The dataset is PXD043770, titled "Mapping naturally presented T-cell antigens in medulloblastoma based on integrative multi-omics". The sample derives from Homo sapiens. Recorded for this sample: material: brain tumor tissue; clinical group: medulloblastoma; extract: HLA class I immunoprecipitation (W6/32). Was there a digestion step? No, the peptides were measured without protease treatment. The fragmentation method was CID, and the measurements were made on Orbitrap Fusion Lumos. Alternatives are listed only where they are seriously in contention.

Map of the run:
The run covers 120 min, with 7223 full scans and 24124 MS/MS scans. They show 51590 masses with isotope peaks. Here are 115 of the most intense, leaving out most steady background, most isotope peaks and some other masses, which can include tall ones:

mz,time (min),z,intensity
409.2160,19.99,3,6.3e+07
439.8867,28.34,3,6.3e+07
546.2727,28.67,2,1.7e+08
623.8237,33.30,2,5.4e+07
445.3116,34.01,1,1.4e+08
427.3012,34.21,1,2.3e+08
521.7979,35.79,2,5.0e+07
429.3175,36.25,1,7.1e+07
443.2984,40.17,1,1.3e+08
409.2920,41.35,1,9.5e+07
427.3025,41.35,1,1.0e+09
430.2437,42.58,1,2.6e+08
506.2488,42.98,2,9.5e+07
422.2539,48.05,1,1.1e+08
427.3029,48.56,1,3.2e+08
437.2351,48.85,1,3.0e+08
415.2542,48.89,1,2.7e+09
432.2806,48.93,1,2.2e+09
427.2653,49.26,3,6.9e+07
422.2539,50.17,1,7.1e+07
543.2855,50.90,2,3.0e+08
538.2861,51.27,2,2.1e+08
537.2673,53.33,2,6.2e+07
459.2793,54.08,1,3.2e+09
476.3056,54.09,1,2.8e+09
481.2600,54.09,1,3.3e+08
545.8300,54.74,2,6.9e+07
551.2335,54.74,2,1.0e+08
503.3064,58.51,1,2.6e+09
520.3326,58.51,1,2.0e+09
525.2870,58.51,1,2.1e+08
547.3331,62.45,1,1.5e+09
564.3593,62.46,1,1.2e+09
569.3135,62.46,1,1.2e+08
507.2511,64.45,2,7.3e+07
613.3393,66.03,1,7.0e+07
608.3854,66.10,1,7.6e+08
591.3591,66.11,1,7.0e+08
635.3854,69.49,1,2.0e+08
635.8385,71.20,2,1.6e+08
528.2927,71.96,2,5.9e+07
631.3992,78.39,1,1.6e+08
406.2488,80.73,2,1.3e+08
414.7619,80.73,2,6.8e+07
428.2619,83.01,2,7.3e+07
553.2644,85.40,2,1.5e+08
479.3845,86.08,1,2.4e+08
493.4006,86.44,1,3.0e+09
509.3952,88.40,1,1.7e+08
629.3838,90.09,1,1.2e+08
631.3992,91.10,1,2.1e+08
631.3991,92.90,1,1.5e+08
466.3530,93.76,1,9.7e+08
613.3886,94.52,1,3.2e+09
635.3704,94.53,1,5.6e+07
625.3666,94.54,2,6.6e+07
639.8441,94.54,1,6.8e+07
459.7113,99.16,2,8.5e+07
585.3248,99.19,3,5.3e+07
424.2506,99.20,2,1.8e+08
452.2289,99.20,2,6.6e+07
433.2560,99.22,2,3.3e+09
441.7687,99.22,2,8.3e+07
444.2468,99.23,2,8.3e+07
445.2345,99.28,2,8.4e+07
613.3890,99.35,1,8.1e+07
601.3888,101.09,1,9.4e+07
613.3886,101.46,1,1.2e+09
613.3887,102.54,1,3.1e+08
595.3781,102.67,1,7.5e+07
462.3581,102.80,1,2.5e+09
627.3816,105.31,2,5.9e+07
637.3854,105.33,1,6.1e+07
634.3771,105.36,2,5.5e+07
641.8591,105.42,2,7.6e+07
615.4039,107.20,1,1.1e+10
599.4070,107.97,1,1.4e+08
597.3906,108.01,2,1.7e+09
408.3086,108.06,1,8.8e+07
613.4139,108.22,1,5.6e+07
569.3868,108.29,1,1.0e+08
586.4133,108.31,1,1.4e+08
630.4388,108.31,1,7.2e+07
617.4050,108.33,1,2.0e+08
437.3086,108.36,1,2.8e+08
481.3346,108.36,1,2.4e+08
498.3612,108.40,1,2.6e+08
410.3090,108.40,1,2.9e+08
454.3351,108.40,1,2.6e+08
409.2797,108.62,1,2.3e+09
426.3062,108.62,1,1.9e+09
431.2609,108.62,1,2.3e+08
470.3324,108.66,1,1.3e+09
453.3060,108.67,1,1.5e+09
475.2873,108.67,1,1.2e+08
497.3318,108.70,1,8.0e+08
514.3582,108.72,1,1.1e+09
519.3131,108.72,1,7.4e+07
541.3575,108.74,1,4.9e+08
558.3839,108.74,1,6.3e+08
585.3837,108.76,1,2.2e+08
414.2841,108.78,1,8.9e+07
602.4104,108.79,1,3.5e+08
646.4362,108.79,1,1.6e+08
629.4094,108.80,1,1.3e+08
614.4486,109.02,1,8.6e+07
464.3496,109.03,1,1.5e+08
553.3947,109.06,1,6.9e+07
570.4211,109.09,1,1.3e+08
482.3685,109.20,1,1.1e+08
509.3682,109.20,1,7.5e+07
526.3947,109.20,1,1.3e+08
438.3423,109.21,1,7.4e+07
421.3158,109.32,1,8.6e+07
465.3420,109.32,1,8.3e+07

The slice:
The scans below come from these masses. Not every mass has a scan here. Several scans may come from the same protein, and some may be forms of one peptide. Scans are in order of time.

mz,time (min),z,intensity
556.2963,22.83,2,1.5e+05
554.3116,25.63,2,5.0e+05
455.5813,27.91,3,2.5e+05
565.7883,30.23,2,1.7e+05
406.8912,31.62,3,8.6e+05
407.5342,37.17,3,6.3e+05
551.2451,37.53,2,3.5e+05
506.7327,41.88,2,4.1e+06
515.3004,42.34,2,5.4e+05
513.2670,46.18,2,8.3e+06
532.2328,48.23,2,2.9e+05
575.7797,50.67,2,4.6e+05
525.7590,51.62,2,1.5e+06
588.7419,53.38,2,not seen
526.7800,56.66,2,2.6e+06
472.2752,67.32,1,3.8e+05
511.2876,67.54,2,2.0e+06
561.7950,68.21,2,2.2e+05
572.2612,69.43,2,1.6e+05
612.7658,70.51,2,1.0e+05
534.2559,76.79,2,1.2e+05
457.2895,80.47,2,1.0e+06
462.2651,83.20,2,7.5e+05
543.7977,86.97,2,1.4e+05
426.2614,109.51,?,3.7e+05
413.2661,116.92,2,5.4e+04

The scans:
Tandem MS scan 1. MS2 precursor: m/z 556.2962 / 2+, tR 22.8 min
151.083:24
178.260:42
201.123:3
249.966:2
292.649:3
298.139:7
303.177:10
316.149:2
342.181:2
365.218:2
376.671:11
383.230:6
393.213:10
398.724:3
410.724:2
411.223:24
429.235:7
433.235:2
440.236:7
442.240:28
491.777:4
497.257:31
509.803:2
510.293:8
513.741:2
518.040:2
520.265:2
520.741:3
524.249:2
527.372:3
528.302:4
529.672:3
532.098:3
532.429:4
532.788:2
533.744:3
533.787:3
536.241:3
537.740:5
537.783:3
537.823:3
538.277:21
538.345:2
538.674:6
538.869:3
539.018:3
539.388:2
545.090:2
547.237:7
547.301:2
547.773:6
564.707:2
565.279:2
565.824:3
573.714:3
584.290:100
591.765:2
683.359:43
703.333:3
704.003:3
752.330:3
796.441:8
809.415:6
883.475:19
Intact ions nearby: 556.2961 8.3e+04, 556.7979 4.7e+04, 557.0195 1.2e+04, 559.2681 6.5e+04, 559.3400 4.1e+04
Fragment matches: {"303.177": "y2 +QR", "440.236": "y3 +H", "497.257": "y4 +G", "584.290": "y5 +S", "292.649": "y5(2+)", "683.359": "y6 +V", "342.181": "y6(2+)", "796.441": "y7 +L", "398.724": "y7(2+)", "883.475": "y8 +S", "442.240": "y8(2+)", "491.777": "y9(2+) +V", "316.149": "b3 +EVS", "429.235": "b4 +L", "528.302": "b5 +V", "809.415": "b8 +SGH", "433.235": "y8-H2O(2+)", "298.139": "b3-H2O", "411.223": "b4-H2O", "510.293": "b5-H2O", "201.123": "a2"}
Candidate peptides:
#1 EVSLVSGHQR - almost certain

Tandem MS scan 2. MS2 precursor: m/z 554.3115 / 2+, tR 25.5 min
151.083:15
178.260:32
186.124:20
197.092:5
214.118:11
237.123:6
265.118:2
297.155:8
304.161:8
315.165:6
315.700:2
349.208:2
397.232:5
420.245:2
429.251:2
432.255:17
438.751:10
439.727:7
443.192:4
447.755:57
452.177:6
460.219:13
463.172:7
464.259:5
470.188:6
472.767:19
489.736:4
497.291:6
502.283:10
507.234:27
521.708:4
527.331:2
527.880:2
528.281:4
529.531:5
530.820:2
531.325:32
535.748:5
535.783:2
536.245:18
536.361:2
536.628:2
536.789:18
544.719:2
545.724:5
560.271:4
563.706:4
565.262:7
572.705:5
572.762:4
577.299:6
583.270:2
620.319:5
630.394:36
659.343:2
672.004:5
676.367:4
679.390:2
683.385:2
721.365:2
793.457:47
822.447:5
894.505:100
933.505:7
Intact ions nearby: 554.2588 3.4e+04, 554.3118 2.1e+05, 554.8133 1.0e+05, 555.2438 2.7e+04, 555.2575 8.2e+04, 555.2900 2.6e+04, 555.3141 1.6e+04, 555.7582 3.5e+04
Fragment matches: {"304.161": "y2 +ER", "432.255": "y3 +K", "531.325": "y4 +V", "630.394": "y5 +V", "315.700": "y5(2+)", "793.457": "y6 +Y", "397.232": "y6(2+)", "894.505": "y7 +T", "447.755": "y7(2+)", "497.291": "y8(2+) +V", "214.118": "b2 +NV", "315.165": "b3 +T", "577.299": "b5 +YV", "676.367": "b6 +V", "933.505": "b8 +KE", "438.751": "y7-H2O(2+)", "197.092": "b2-NH3", "297.155": "b3-H2O", "460.219": "b4-H2O", "560.271": "b5-NH3", "659.343": "b6-NH3", "186.124": "a2", "237.123": "internal TY-CO", "265.118": "internal TY"}
Candidate peptides:
#1 NVTYVVKER - almost certain

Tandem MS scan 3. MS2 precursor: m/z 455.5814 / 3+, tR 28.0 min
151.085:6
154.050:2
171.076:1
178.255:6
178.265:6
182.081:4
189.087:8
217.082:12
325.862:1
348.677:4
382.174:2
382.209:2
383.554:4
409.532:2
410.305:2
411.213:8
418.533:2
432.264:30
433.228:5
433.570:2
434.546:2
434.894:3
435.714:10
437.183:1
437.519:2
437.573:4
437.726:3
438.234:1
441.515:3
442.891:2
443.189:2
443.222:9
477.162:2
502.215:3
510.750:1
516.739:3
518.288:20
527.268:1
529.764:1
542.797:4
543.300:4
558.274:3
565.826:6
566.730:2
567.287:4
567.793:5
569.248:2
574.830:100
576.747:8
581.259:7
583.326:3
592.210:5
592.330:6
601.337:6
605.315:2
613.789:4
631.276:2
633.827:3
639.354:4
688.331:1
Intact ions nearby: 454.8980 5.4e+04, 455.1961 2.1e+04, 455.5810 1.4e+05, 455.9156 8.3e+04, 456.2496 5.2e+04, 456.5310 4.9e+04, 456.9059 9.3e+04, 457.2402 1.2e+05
Fragment matches: {"182.081": "y1 +Y", "432.264": "y7(2+)", "518.288": "y9(2+) +GD", "574.830": "y10(2+) +I", "383.554": "y10(3+)", "639.354": "y11(2+) +E", "217.082": "b2 +SE", "502.215": "b5 +IGD", "542.797": "b10(2+)", "592.330": "b11(2+) +V", "565.826": "y10-H2O(2+)", "583.326": "b11-H2O(2+)", "189.087": "a2", "543.300": "b10(2+) iso1"}
Candidate peptides:
#1 SEIGDARRAKVY - almost certain

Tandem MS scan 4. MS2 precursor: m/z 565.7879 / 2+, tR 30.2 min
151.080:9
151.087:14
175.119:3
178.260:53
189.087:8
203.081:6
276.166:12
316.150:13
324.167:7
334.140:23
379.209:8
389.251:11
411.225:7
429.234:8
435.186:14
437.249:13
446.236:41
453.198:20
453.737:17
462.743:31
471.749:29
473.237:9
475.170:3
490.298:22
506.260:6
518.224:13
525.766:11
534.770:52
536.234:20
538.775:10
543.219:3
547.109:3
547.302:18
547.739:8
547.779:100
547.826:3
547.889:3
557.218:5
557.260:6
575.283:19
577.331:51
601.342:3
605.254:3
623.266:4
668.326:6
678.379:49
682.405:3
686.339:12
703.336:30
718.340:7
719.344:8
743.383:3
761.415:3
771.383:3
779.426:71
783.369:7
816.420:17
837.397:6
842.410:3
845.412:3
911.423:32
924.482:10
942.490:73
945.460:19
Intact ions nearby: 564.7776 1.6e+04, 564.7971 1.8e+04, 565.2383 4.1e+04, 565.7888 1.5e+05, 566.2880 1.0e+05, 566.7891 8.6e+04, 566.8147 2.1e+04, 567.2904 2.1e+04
Fragment matches: {"175.119": "y1 +R", "276.166": "y2 +T", "389.251": "y3 +I", "490.298": "y4 +T", "577.331": "y5 +S", "678.379": "y6 +T", "779.426": "y7 +T", "942.490": "y8 +Y", "471.749": "y8(2+)", "189.087": "b2 +TS", "453.198": "b4 +YT", "761.415": "y7-H2O", "924.482": "y8-H2O", "462.743": "y8-H2O(2+)", "506.260": "y9-H2O(2+)", "334.140": "b3-H2O", "435.186": "b4-H2O", "536.234": "b5-H2O", "623.266": "b6-H2O", "837.397": "b8-H2O"}
Candidate peptides:
#1 TSYTTSTITR - almost certain
Probably mixed in: SVEIQEPSSR, charge 2, m/z 566.29; its peaks: b3 316.150, b4 429.234, y4 446.236, y5 575.283, b6 686.339, y6 703.336, y7 816.420, y8 945.460

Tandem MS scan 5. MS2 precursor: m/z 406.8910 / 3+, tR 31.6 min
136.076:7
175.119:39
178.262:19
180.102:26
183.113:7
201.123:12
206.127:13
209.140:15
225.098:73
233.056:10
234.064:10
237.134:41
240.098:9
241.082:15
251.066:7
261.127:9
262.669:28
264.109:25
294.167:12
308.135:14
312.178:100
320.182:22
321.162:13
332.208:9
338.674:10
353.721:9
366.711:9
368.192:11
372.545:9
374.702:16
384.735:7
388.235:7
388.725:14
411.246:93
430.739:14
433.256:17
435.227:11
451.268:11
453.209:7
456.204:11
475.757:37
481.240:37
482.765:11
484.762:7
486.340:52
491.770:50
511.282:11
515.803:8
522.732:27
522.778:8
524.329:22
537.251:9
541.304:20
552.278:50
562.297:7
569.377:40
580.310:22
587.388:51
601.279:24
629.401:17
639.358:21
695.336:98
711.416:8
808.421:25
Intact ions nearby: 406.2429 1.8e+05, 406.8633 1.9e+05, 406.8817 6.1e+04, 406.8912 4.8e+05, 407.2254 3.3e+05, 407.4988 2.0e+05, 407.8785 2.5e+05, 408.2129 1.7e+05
Fragment matches: {"175.119": "y1 +R", "312.178": "y2 +H", "411.246": "y3 +V", "206.127": "y3(2+)", "524.329": "y4 +I", "262.669": "y4(2+)", "639.358": "y5 +D", "320.182": "y5(2+)", "435.227": "y7(2+) +TE", "491.770": "y8(2+) +L", "541.304": "y9(2+) +V", "237.134": "b2 +HV", "451.268": "b4 +LT", "580.310": "b5 +E", "695.336": "b6 +D", "808.421": "b7 +I", "522.778": "b9(2+) +VH", "294.167": "y2-H2O", "482.765": "y8-H2O(2+)", "332.208": "b3-H2O", "433.256": "b4-H2O", "562.297": "b5-H2O", "209.140": "a2"}
Candidate peptides:
#1 HVLTEDIVHR - almost certain

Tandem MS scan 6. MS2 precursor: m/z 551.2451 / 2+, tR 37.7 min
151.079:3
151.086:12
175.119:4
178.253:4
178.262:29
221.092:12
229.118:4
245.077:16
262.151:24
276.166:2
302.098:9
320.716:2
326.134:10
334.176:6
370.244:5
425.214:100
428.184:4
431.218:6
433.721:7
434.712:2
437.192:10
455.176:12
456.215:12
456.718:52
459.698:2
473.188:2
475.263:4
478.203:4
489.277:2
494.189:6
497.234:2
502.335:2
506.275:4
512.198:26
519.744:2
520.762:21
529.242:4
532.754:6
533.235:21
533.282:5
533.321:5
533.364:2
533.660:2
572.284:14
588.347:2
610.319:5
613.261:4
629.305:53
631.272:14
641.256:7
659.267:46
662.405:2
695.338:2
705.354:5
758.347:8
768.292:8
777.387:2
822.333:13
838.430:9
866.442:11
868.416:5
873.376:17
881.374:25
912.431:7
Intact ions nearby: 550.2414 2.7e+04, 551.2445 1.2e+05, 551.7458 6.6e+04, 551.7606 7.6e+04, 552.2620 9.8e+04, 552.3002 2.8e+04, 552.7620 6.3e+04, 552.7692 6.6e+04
Fragment matches: {"175.119": "y1 +R", "262.151": "y2 +S", "425.214": "y3 +Y", "572.284": "y4 +F", "629.305": "y5 +G", "758.347": "y6 +E", "873.376": "y7 +D", "437.192": "y7(2+)", "229.118": "b2 +EV", "473.188": "b4 +DE", "428.184": "y7-H2O(2+)", "326.134": "b3-H2O", "455.176": "b4-H2O", "512.198": "b5-H2O", "659.267": "b6-H2O", "822.333": "b7-H2O", "245.077": "internal DE", "302.098": "internal DEG"}
Candidate peptides:
#1 EVDEGFYSR - almost certain

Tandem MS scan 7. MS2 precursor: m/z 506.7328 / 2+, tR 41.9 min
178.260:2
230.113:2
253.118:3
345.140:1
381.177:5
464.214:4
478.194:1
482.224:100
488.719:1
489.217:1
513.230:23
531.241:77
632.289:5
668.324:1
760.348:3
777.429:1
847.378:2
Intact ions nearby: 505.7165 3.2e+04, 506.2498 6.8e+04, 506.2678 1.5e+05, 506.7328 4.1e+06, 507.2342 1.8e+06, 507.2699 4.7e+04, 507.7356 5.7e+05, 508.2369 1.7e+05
Fragment matches: {"253.118": "y2 +SF", "381.177": "y3 +Q", "482.224": "y4 +T", "668.324": "y6 +SV", "345.140": "b3 +SEQ", "531.241": "b5 +SV", "632.289": "b6 +T", "760.348": "b7 +Q", "847.378": "b8 +S", "464.214": "y4-H2O", "513.230": "b5-H2O", "230.113": "internal TQ"}
Candidate peptides:
#1 SEQSVTQSF - almost certain

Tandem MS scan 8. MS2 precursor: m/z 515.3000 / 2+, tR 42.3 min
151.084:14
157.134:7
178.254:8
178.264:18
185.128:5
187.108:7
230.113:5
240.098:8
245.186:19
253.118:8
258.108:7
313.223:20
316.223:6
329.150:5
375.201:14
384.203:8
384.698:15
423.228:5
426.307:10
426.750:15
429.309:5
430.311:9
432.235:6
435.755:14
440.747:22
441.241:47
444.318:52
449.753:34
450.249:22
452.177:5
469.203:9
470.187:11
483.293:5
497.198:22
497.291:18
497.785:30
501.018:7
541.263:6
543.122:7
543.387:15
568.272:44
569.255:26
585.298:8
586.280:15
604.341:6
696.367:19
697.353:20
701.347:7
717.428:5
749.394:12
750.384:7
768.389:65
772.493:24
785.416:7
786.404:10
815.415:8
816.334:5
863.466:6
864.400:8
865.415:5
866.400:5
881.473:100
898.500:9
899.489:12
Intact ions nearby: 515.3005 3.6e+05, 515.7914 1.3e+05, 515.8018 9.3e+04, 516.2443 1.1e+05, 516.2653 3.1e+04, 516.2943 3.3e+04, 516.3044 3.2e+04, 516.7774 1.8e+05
Fragment matches: {"245.186": "y2 +LL", "316.223": "y3 +A", "444.318": "y4 +K", "543.387": "y5 +V", "772.493": "y7 +TQ", "258.108": "b2 +QE", "586.280": "b5 +TQV", "785.416": "b7 +KA", "898.500": "b8 +L", "449.753": "b8(2+)", "426.307": "y4-H2O", "240.098": "b2-H2O", "469.203": "b4-H2O", "470.187": "b4-NH3", "568.272": "b5-H2O", "569.255": "b5-NH3", "696.367": "b6-H2O", "697.353": "b6-NH3", "768.389": "b7-NH3", "384.203": "b7-H2O(2+)", "384.698": "b7-NH3(2+)", "881.473": "b8-NH3", "440.747": "b8-H2O(2+)", "441.241": "b8-NH3(2+)", "230.113": "a2", "157.134": "internal AL-CO", "185.128": "internal AL", "313.223": "internal KAL"}
Candidate peptides:
#1 QETQVKALL - almost certain

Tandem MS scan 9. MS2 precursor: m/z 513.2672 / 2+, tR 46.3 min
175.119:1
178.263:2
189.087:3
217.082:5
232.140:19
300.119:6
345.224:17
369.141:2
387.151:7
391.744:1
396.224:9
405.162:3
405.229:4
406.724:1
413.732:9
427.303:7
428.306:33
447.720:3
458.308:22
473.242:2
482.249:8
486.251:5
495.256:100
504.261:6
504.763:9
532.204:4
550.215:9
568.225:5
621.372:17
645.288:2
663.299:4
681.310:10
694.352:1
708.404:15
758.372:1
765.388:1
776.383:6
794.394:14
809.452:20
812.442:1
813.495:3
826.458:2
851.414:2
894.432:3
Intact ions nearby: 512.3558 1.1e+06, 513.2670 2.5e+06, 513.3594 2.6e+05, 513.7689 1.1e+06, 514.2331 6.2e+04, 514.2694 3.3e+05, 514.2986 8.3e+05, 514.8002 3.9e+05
Fragment matches: {"175.119": "y1 +R", "232.140": "y2 +G", "345.224": "y3 +I", "458.308": "y4 +L", "621.372": "y5 +Y", "708.404": "y6 +S", "809.452": "y7 +T", "405.229": "y7(2+)", "217.082": "b2 +DT", "405.162": "b4 +TS", "568.225": "b5 +Y", "681.310": "b6 +L", "794.394": "b7 +I", "851.414": "b8 +G", "396.224": "y7-H2O(2+)", "300.119": "b3-H2O", "387.151": "b4-H2O", "550.215": "b5-H2O", "663.299": "b6-H2O", "776.383": "b7-H2O", "189.087": "a2", "504.261": "precursor-H2O(2+)"}
Candidate peptides:
#1 DTTSYLIGR - almost certain

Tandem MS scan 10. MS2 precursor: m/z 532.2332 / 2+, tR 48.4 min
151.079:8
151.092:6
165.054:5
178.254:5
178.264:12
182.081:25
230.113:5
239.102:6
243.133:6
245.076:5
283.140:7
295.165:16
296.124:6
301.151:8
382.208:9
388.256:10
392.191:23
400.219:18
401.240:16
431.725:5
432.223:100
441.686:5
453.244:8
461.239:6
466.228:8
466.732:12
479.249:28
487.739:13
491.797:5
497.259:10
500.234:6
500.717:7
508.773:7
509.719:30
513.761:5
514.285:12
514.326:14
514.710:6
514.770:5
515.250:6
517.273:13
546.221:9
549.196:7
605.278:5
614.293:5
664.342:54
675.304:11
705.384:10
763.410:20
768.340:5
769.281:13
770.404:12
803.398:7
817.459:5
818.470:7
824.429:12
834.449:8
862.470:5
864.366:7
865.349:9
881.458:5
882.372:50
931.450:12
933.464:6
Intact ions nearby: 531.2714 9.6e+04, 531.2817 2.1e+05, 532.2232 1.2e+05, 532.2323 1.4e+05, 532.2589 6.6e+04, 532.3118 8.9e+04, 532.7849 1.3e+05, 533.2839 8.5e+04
Fragment matches: {"182.081": "y1 +Y", "296.124": "y2 +N", "546.221": "y4 +SY", "605.278": "b6", "768.340": "b7 +Y", "500.234": "b5-H2O", "864.366": "b8-H2O"}
Candidate peptides:
#1 TTLSDSYNY - almost certain

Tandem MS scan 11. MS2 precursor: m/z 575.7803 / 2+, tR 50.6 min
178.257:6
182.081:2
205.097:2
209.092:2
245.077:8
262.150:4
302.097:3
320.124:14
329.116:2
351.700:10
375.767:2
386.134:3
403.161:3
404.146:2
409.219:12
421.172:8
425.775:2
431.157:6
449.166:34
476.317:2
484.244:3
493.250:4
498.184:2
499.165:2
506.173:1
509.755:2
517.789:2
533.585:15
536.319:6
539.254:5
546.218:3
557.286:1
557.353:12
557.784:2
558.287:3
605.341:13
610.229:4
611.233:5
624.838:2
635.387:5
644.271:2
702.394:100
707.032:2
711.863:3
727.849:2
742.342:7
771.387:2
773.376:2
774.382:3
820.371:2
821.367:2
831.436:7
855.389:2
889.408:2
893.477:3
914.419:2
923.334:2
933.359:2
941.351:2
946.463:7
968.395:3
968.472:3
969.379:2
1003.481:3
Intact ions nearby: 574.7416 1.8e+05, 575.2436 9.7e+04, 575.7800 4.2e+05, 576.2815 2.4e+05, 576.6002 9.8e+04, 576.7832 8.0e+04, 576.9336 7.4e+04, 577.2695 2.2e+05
Fragment matches: {"262.150": "y2 +SR", "409.219": "y3 +F", "605.341": "y5 +PV", "702.394": "y6 +P", "351.700": "y6(2+)", "831.436": "y7 +E", "946.463": "y8 +D", "1003.481": "y9 +G", "205.097": "b2 +FG", "320.124": "b3 +D", "449.166": "b4 +E", "546.218": "b5 +P", "742.342": "b7 +PV", "889.408": "b8 +F", "431.157": "b4-H2O", "421.172": "a4", "245.077": "internal DE", "302.097": "internal GDE"}
Candidate peptides:
#1 FGDEPPVFSR - almost certain

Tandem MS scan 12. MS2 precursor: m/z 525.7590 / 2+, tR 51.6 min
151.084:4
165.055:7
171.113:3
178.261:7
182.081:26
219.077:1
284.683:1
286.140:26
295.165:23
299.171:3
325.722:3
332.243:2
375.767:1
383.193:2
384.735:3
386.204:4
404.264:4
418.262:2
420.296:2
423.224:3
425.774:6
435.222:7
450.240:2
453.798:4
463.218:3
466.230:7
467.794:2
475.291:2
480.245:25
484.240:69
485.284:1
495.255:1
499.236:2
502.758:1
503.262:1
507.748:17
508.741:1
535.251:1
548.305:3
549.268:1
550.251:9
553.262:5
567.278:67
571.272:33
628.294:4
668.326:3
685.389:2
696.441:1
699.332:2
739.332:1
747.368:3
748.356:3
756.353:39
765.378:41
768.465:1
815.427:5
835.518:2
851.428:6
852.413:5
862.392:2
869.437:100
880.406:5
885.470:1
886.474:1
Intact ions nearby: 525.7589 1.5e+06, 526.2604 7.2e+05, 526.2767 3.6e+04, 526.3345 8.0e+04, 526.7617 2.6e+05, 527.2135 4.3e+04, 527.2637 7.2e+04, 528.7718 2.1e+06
Fragment matches: {"182.081": "y1 +Y", "295.165": "y2 +L", "423.224": "y3 +Q", "480.245": "y4 +G", "567.278": "y5 +S", "668.326": "y6 +T", "765.378": "y7 +P", "880.406": "y8 +D", "171.113": "b2 +AV", "286.140": "b3 +D", "383.193": "b4 +P", "484.240": "b5 +T", "571.272": "b6 +S", "628.294": "b7 +G", "756.353": "b8 +Q", "869.437": "b9 +L", "463.218": "y4-NH3", "549.268": "y5-H2O", "550.251": "y5-NH3", "747.368": "y7-H2O", "748.356": "y7-NH3", "862.392": "y8-H2O", "466.230": "b5-H2O", "553.262": "b6-H2O", "739.332": "b8-NH3", "851.428": "b9-H2O", "852.413": "b9-NH3", "299.171": "internal GQL", "386.204": "internal SGQL"}
Candidate peptides:
#1 AVDPTSGQLY - almost certain

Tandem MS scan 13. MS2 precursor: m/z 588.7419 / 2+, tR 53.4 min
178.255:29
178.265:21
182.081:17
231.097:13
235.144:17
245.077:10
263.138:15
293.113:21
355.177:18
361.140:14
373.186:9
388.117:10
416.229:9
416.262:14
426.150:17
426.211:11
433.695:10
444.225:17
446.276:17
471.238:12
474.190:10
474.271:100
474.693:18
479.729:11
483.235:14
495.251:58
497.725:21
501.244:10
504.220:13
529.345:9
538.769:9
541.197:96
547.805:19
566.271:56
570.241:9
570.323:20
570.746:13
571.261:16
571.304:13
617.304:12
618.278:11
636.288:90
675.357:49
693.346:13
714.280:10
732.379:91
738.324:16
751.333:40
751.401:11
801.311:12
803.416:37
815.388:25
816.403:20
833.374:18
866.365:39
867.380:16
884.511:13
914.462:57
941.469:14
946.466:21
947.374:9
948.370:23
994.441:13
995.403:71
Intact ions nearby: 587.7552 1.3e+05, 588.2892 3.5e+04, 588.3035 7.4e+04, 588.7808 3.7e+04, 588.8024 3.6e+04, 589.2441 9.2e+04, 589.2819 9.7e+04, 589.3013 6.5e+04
Fragment matches: {"182.081": "y1 +Y", "426.150": "y3 +DE", "636.288": "y5 +PI", "541.197": "b4", "751.333": "b6 +PI", "866.365": "b7 +D", "995.403": "b8 +E", "293.113": "y2-H2O", "618.278": "y5-H2O"}
Candidate peptides:
#1 YM[Oxidation]TEPIDEY - almost certain
Probably mixed in: TEISELSHNF, charge 2, m/z 588.78; its peaks: b2 231.097, y4 504.220, y5 617.304, y7 833.374, y8 946.466

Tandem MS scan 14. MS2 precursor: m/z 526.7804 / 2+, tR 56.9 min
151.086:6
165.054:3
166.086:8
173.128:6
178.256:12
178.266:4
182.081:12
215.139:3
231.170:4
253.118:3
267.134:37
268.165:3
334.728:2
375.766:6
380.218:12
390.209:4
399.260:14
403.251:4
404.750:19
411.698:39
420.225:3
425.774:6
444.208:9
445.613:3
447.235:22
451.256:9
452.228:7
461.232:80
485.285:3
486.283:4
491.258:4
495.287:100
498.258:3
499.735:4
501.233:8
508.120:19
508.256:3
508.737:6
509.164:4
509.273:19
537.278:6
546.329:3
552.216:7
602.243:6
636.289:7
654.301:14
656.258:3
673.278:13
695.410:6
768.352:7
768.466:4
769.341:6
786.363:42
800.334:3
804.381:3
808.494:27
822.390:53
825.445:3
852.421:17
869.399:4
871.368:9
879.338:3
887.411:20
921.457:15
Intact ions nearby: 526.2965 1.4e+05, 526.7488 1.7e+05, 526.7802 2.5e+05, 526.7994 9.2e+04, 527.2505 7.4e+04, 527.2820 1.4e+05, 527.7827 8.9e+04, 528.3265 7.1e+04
Fragment matches: {"231.170": "y2 +VL", "495.287": "y4 +TY", "822.390": "b7", "921.457": "b8 +V", "804.381": "b7-H2O", "173.128": "a2"}
Candidate peptides:
#1 SLEDITYVL - more likely than not

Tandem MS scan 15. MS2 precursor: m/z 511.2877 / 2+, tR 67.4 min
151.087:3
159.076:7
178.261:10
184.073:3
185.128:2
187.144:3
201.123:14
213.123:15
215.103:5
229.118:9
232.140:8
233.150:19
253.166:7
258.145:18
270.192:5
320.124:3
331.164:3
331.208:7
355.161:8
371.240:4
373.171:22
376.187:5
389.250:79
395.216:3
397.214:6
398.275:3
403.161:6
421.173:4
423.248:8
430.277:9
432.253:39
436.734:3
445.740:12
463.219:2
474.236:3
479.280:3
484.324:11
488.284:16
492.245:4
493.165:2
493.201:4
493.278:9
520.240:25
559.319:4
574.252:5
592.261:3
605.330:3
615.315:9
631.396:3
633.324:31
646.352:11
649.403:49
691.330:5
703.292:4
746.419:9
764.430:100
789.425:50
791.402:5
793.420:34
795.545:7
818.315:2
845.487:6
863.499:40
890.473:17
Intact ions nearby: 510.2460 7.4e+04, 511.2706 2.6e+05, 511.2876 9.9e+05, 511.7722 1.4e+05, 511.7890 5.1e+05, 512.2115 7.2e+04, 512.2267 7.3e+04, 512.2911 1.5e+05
Fragment matches: {"233.150": "y2 +TL", "389.250": "y3 +R", "649.403": "y5 +FI", "764.430": "y6 +D", "863.499": "y7 +V", "432.253": "y7(2+)", "159.076": "b2 +SA", "258.145": "b3 +V", "373.171": "b4 +D", "520.240": "b5 +F", "633.324": "b6 +I", "789.425": "b7 +R", "395.216": "b7(2+)", "890.473": "b8 +T", "445.740": "b8(2+)", "371.240": "y3-H2O", "484.324": "y4-H2O", "631.396": "y5-H2O", "746.419": "y6-H2O", "845.487": "y7-H2O", "423.248": "y7-H2O(2+)", "355.161": "b4-H2O", "615.315": "b6-H2O", "436.734": "b8-H2O(2+)", "492.245": "a5", "605.330": "a6", "215.103": "internal VD", "270.192": "internal IR"}
Candidate peptides:
#1 SAVDFIRTL - almost certain
Probably mixed in: DIFSEVVGR, charge 2, m/z 511.27; its peaks: b2 229.118, y2 232.140, y3 331.208, b3 376.187, y4 430.277, b4 463.219, y5 559.319, b5 592.261, y6 646.352, b6 691.330, y7 793.420

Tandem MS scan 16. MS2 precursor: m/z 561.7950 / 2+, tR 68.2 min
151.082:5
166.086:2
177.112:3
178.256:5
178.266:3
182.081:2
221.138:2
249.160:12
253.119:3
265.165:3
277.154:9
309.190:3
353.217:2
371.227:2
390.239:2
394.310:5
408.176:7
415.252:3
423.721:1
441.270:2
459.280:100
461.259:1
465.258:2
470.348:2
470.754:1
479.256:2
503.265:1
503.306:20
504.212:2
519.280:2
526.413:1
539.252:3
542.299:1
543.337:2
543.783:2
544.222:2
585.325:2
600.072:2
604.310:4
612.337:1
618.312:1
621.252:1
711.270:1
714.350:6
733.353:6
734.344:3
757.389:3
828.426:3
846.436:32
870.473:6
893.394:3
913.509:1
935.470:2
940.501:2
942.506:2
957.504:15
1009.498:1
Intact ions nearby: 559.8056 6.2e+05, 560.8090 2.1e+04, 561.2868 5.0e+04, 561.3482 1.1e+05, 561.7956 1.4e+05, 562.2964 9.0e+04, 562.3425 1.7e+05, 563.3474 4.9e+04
Fragment matches: {"166.086": "y1 +F", "253.119": "y2 +S", "503.265": "y4 +HL", "604.310": "y5 +T", "733.353": "y6 +E", "846.436": "y7 +L", "423.721": "y7(2+)", "1009.498": "y8 +Y", "277.154": "b2 +LY", "390.239": "b3 +L", "519.280": "b4 +E", "757.389": "b6 +TH", "870.473": "b7 +L", "957.504": "b8 +S", "479.256": "b8(2+)", "828.426": "y7-H2O", "249.160": "a2"}
Candidate peptides:
#1 LYLETHLSF - almost certain

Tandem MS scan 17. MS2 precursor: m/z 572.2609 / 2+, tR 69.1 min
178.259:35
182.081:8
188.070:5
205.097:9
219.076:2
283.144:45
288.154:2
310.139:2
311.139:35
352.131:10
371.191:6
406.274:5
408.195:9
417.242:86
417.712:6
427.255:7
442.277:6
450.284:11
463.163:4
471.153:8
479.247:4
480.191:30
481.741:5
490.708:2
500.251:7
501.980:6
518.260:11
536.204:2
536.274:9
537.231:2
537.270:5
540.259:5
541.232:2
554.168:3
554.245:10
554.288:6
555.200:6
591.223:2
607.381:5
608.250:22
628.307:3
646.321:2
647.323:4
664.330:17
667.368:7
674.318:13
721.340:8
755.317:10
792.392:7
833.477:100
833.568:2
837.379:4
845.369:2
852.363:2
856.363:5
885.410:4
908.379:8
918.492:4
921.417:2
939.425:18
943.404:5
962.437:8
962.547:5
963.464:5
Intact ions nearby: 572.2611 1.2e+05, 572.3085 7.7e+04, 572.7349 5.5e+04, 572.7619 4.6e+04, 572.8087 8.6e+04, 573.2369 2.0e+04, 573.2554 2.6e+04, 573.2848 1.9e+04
Fragment matches: {"205.097": "y1 +W", "352.131": "y2 +M[Oxidation]", "480.191": "y3 +Q", "608.250": "y4 +Q", "755.317": "y5 +F", "856.363": "y6 +T", "943.404": "y7 +S", "288.154": "b3 +SLS", "536.274": "b5 +TF", "664.330": "b6 +Q", "792.392": "b7 +Q", "939.425": "b8 +M[Oxidation]", "463.163": "y3-NH3", "591.223": "y4-NH3", "371.191": "b4-H2O", "518.260": "b5-H2O", "646.321": "b6-H2O", "921.417": "b8-H2O", "540.259": "precursor-CH4SO(2+)"}
Candidate peptides:
#1 SLSTFQQM[Oxidation]W - almost certain

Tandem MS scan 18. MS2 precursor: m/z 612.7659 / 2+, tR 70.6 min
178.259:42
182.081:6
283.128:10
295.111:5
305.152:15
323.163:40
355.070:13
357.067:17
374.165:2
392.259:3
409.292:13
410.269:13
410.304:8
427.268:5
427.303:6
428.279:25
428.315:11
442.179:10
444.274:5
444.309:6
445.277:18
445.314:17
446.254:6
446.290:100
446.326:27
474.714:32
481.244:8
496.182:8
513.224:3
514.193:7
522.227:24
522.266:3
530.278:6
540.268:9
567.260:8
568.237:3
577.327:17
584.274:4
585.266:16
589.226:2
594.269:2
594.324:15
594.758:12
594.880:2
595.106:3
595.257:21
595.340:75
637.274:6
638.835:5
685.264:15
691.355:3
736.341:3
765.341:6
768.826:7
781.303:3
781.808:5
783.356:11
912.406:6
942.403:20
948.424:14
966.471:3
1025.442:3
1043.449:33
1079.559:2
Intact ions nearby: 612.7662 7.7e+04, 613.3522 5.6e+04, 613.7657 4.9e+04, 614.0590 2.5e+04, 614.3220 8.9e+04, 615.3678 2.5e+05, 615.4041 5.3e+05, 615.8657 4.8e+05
Fragment matches: {"182.081": "y1 +Y", "283.128": "y2 +T", "540.268": "y5 +GSL", "783.356": "y8 +GGE", "295.111": "b2 +M[Oxidation]F", "442.179": "b3 +F", "685.264": "b6 +GGE", "942.403": "b9 +GSL", "1043.449": "b10 +T", "765.341": "y8-H2O", "912.406": "y9-H2O", "1025.442": "b10-H2O"}
Candidate peptides:
#1 M[Oxidation]FFGGEGSLTY - almost certain

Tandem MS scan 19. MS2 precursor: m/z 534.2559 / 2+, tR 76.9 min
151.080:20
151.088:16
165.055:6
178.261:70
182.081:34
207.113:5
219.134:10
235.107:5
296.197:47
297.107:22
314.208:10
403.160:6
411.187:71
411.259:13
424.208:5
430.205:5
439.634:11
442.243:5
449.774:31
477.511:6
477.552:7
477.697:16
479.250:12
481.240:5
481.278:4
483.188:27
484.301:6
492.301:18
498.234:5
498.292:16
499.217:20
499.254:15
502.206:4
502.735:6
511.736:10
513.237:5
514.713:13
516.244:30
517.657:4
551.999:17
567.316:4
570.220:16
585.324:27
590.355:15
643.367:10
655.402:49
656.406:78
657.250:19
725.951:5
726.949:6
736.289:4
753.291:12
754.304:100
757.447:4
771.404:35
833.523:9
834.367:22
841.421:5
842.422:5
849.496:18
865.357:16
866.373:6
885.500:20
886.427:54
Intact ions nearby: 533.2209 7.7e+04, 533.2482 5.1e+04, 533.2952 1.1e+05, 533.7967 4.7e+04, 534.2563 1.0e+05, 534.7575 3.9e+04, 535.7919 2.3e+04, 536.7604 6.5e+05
Fragment matches: {"182.081": "y1 +Y", "570.220": "y4 +DWS", "657.250": "y5 +S", "754.304": "y6 +P", "314.208": "b3 +VTL", "411.259": "b4 +P", "498.292": "b5 +S", "886.427": "b8 +DWS", "736.289": "y6-H2O", "296.197": "b3-H2O"}
Candidate peptides:
#1 VTLPSDWSY - highly likely

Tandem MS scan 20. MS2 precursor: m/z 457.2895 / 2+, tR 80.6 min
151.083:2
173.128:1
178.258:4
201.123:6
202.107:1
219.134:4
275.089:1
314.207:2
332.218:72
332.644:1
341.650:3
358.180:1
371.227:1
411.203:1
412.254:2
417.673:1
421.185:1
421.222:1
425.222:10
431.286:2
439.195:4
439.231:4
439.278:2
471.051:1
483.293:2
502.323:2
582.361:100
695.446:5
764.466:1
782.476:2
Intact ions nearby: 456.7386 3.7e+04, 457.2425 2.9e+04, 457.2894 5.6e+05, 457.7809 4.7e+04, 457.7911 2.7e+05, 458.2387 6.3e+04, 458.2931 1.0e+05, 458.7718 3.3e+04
Fragment matches: {"219.134": "y2 +SL", "332.218": "y3 +L", "431.286": "y4 +V", "502.323": "y5 +A", "412.254": "b4", "483.293": "b5 +A", "582.361": "b6 +V", "695.446": "b7 +L", "782.476": "b8 +S", "201.123": "y2-H2O", "314.207": "y3-H2O", "764.466": "b8-H2O", "371.227": "internal AVLS"}
Candidate peptides:
#1 VAIQAVLSL - almost certain

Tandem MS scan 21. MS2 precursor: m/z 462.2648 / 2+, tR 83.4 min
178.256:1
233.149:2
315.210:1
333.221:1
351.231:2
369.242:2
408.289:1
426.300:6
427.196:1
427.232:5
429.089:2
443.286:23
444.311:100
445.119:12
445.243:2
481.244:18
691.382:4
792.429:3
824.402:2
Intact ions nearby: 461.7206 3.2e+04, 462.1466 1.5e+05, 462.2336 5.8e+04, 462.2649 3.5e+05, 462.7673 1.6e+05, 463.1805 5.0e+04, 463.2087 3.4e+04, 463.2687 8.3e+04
Fragment matches: {"233.149": "y2 +TL", "443.286": "y4 +PI", "481.244": "b4", "691.382": "b6 +PI", "792.429": "b7 +T"}
Candidate peptides:
#1 FIGYPITL - more likely than not
#2 FLGYPITL - less likely
The sequence fits with Ile and with Leu.

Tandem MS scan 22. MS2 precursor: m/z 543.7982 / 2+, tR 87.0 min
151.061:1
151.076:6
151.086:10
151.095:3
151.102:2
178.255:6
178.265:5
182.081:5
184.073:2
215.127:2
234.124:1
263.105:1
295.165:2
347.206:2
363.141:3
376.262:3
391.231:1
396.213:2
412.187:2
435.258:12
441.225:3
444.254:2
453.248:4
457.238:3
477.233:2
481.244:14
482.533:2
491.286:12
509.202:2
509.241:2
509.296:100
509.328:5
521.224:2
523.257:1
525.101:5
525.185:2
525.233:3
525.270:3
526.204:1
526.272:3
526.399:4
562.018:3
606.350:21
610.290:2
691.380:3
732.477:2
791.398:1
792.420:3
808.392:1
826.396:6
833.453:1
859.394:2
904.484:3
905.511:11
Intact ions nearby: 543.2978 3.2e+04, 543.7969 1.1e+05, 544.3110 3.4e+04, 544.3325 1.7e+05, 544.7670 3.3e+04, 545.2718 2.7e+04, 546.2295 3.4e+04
Fragment matches: {"182.081": "y1 +Y", "295.165": "y2 +L", "396.213": "y3 +T", "509.296": "y4 +I", "606.350": "y5 +P", "481.244": "b4", "691.380": "b6 +PI", "905.511": "b8 +TL", "491.286": "y4-H2O", "453.248": "a4"}
Candidate peptides:
#1 FIGYPITLY - more likely than not
#2 FLGYPITLY - less likely
The sequence fits with Ile and with Leu.

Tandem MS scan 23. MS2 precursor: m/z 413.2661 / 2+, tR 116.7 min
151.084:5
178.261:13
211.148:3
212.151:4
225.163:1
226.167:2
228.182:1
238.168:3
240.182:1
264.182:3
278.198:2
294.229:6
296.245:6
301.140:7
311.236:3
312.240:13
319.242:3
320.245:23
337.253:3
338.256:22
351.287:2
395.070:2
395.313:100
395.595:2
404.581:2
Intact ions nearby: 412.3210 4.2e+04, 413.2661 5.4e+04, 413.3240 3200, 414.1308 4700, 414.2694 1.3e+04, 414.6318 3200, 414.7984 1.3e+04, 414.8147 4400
Fragment matches: no ion series assigned
Candidate peptides: no reliable match

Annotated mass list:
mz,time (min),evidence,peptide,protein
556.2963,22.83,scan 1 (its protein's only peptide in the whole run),EVSLVSGHQR,ANK1 (rests on one peptide)
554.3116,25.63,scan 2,NVTYVVKER,FLNB
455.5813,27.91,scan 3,SEIGDARRAKVY,FLNB
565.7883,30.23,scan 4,TSYTTSTITR,LRP1
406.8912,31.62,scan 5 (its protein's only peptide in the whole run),HVLTEDIVHR,PRELID1 (rests on one peptide)
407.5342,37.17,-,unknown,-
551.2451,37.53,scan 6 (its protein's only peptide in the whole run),EVDEGFYSR,HYCC1 (rests on one peptide)
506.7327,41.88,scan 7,SEQSVTQSF,GIMAP8
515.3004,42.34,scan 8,QETQVKALL,GIMAP8
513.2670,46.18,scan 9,DTTSYLIGR,LRP1
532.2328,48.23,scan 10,TTLSDSYNY,ZFYVE16
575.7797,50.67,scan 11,FGDEPPVFSR,TSG101
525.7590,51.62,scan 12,AVDPTSGQLY,NUP210
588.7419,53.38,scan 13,YM[Oxidation]TEPIDEY,HSP90AB1 (or a close relative)
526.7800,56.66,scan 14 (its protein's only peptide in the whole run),SLEDITYVL (uncertain),"USP39, if the peptide is right (rests on one peptide)"
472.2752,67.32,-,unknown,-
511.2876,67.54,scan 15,SAVDFIRTL,STK17A
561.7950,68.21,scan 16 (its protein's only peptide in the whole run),LYLETHLSF,AKAP6 (rests on one peptide)
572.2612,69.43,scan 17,SLSTFQQM[Oxidation]W,ACTB (or a close relative)
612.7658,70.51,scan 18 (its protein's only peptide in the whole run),M[Oxidation]FFGGEGSLTY,MANSC1 (rests on one peptide)
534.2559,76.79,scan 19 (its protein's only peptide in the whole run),VTLPSDWSY,CIART (rests on one peptide)
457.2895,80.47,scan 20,VAIQAVLSL,ACTB (or a close relative)
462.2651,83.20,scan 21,FIGYPITL (I or L uncertain),HSP90AB1 (or a close relative)
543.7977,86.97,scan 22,FIGYPITLY (I or L uncertain),HSP90AB1 (or a close relative)
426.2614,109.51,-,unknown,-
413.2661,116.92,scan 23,unknown,-

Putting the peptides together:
- Scans 2 and 3: 2 peptides of Filamin-B (FLNB, O75369). These scans cover residues 1997-2008 and 2570-2578 of its 2602 residues.
- Scans 4 and 9: 2 peptides of Prolow-density lipoprotein receptor-related protein 1 (LRP1, Q07954). These scans cover residues 577-585 and 2300-2309 of its 4544 residues.
- Scans 7 and 8: 2 peptides of GTPase IMAP family member 8 (GIMAP8, Q8ND71). These scans cover residues 278-286 and 610-618 of its 665 residues.
- Scans 13, 21 and 22: 3 peptides of Heat shock protein HSP 90-beta (HSP90AB1, P08238). These scans cover residues 208-216 and 512-520 of its 724 residues. Each could also come from a close relative.
- Scans 17 and 20: 2 peptides of Actin, cytoplasmic 1 (ACTB, P60709). These scans cover residues 134-142 and 348-356 of its 375 residues. Each could also come from a close relative.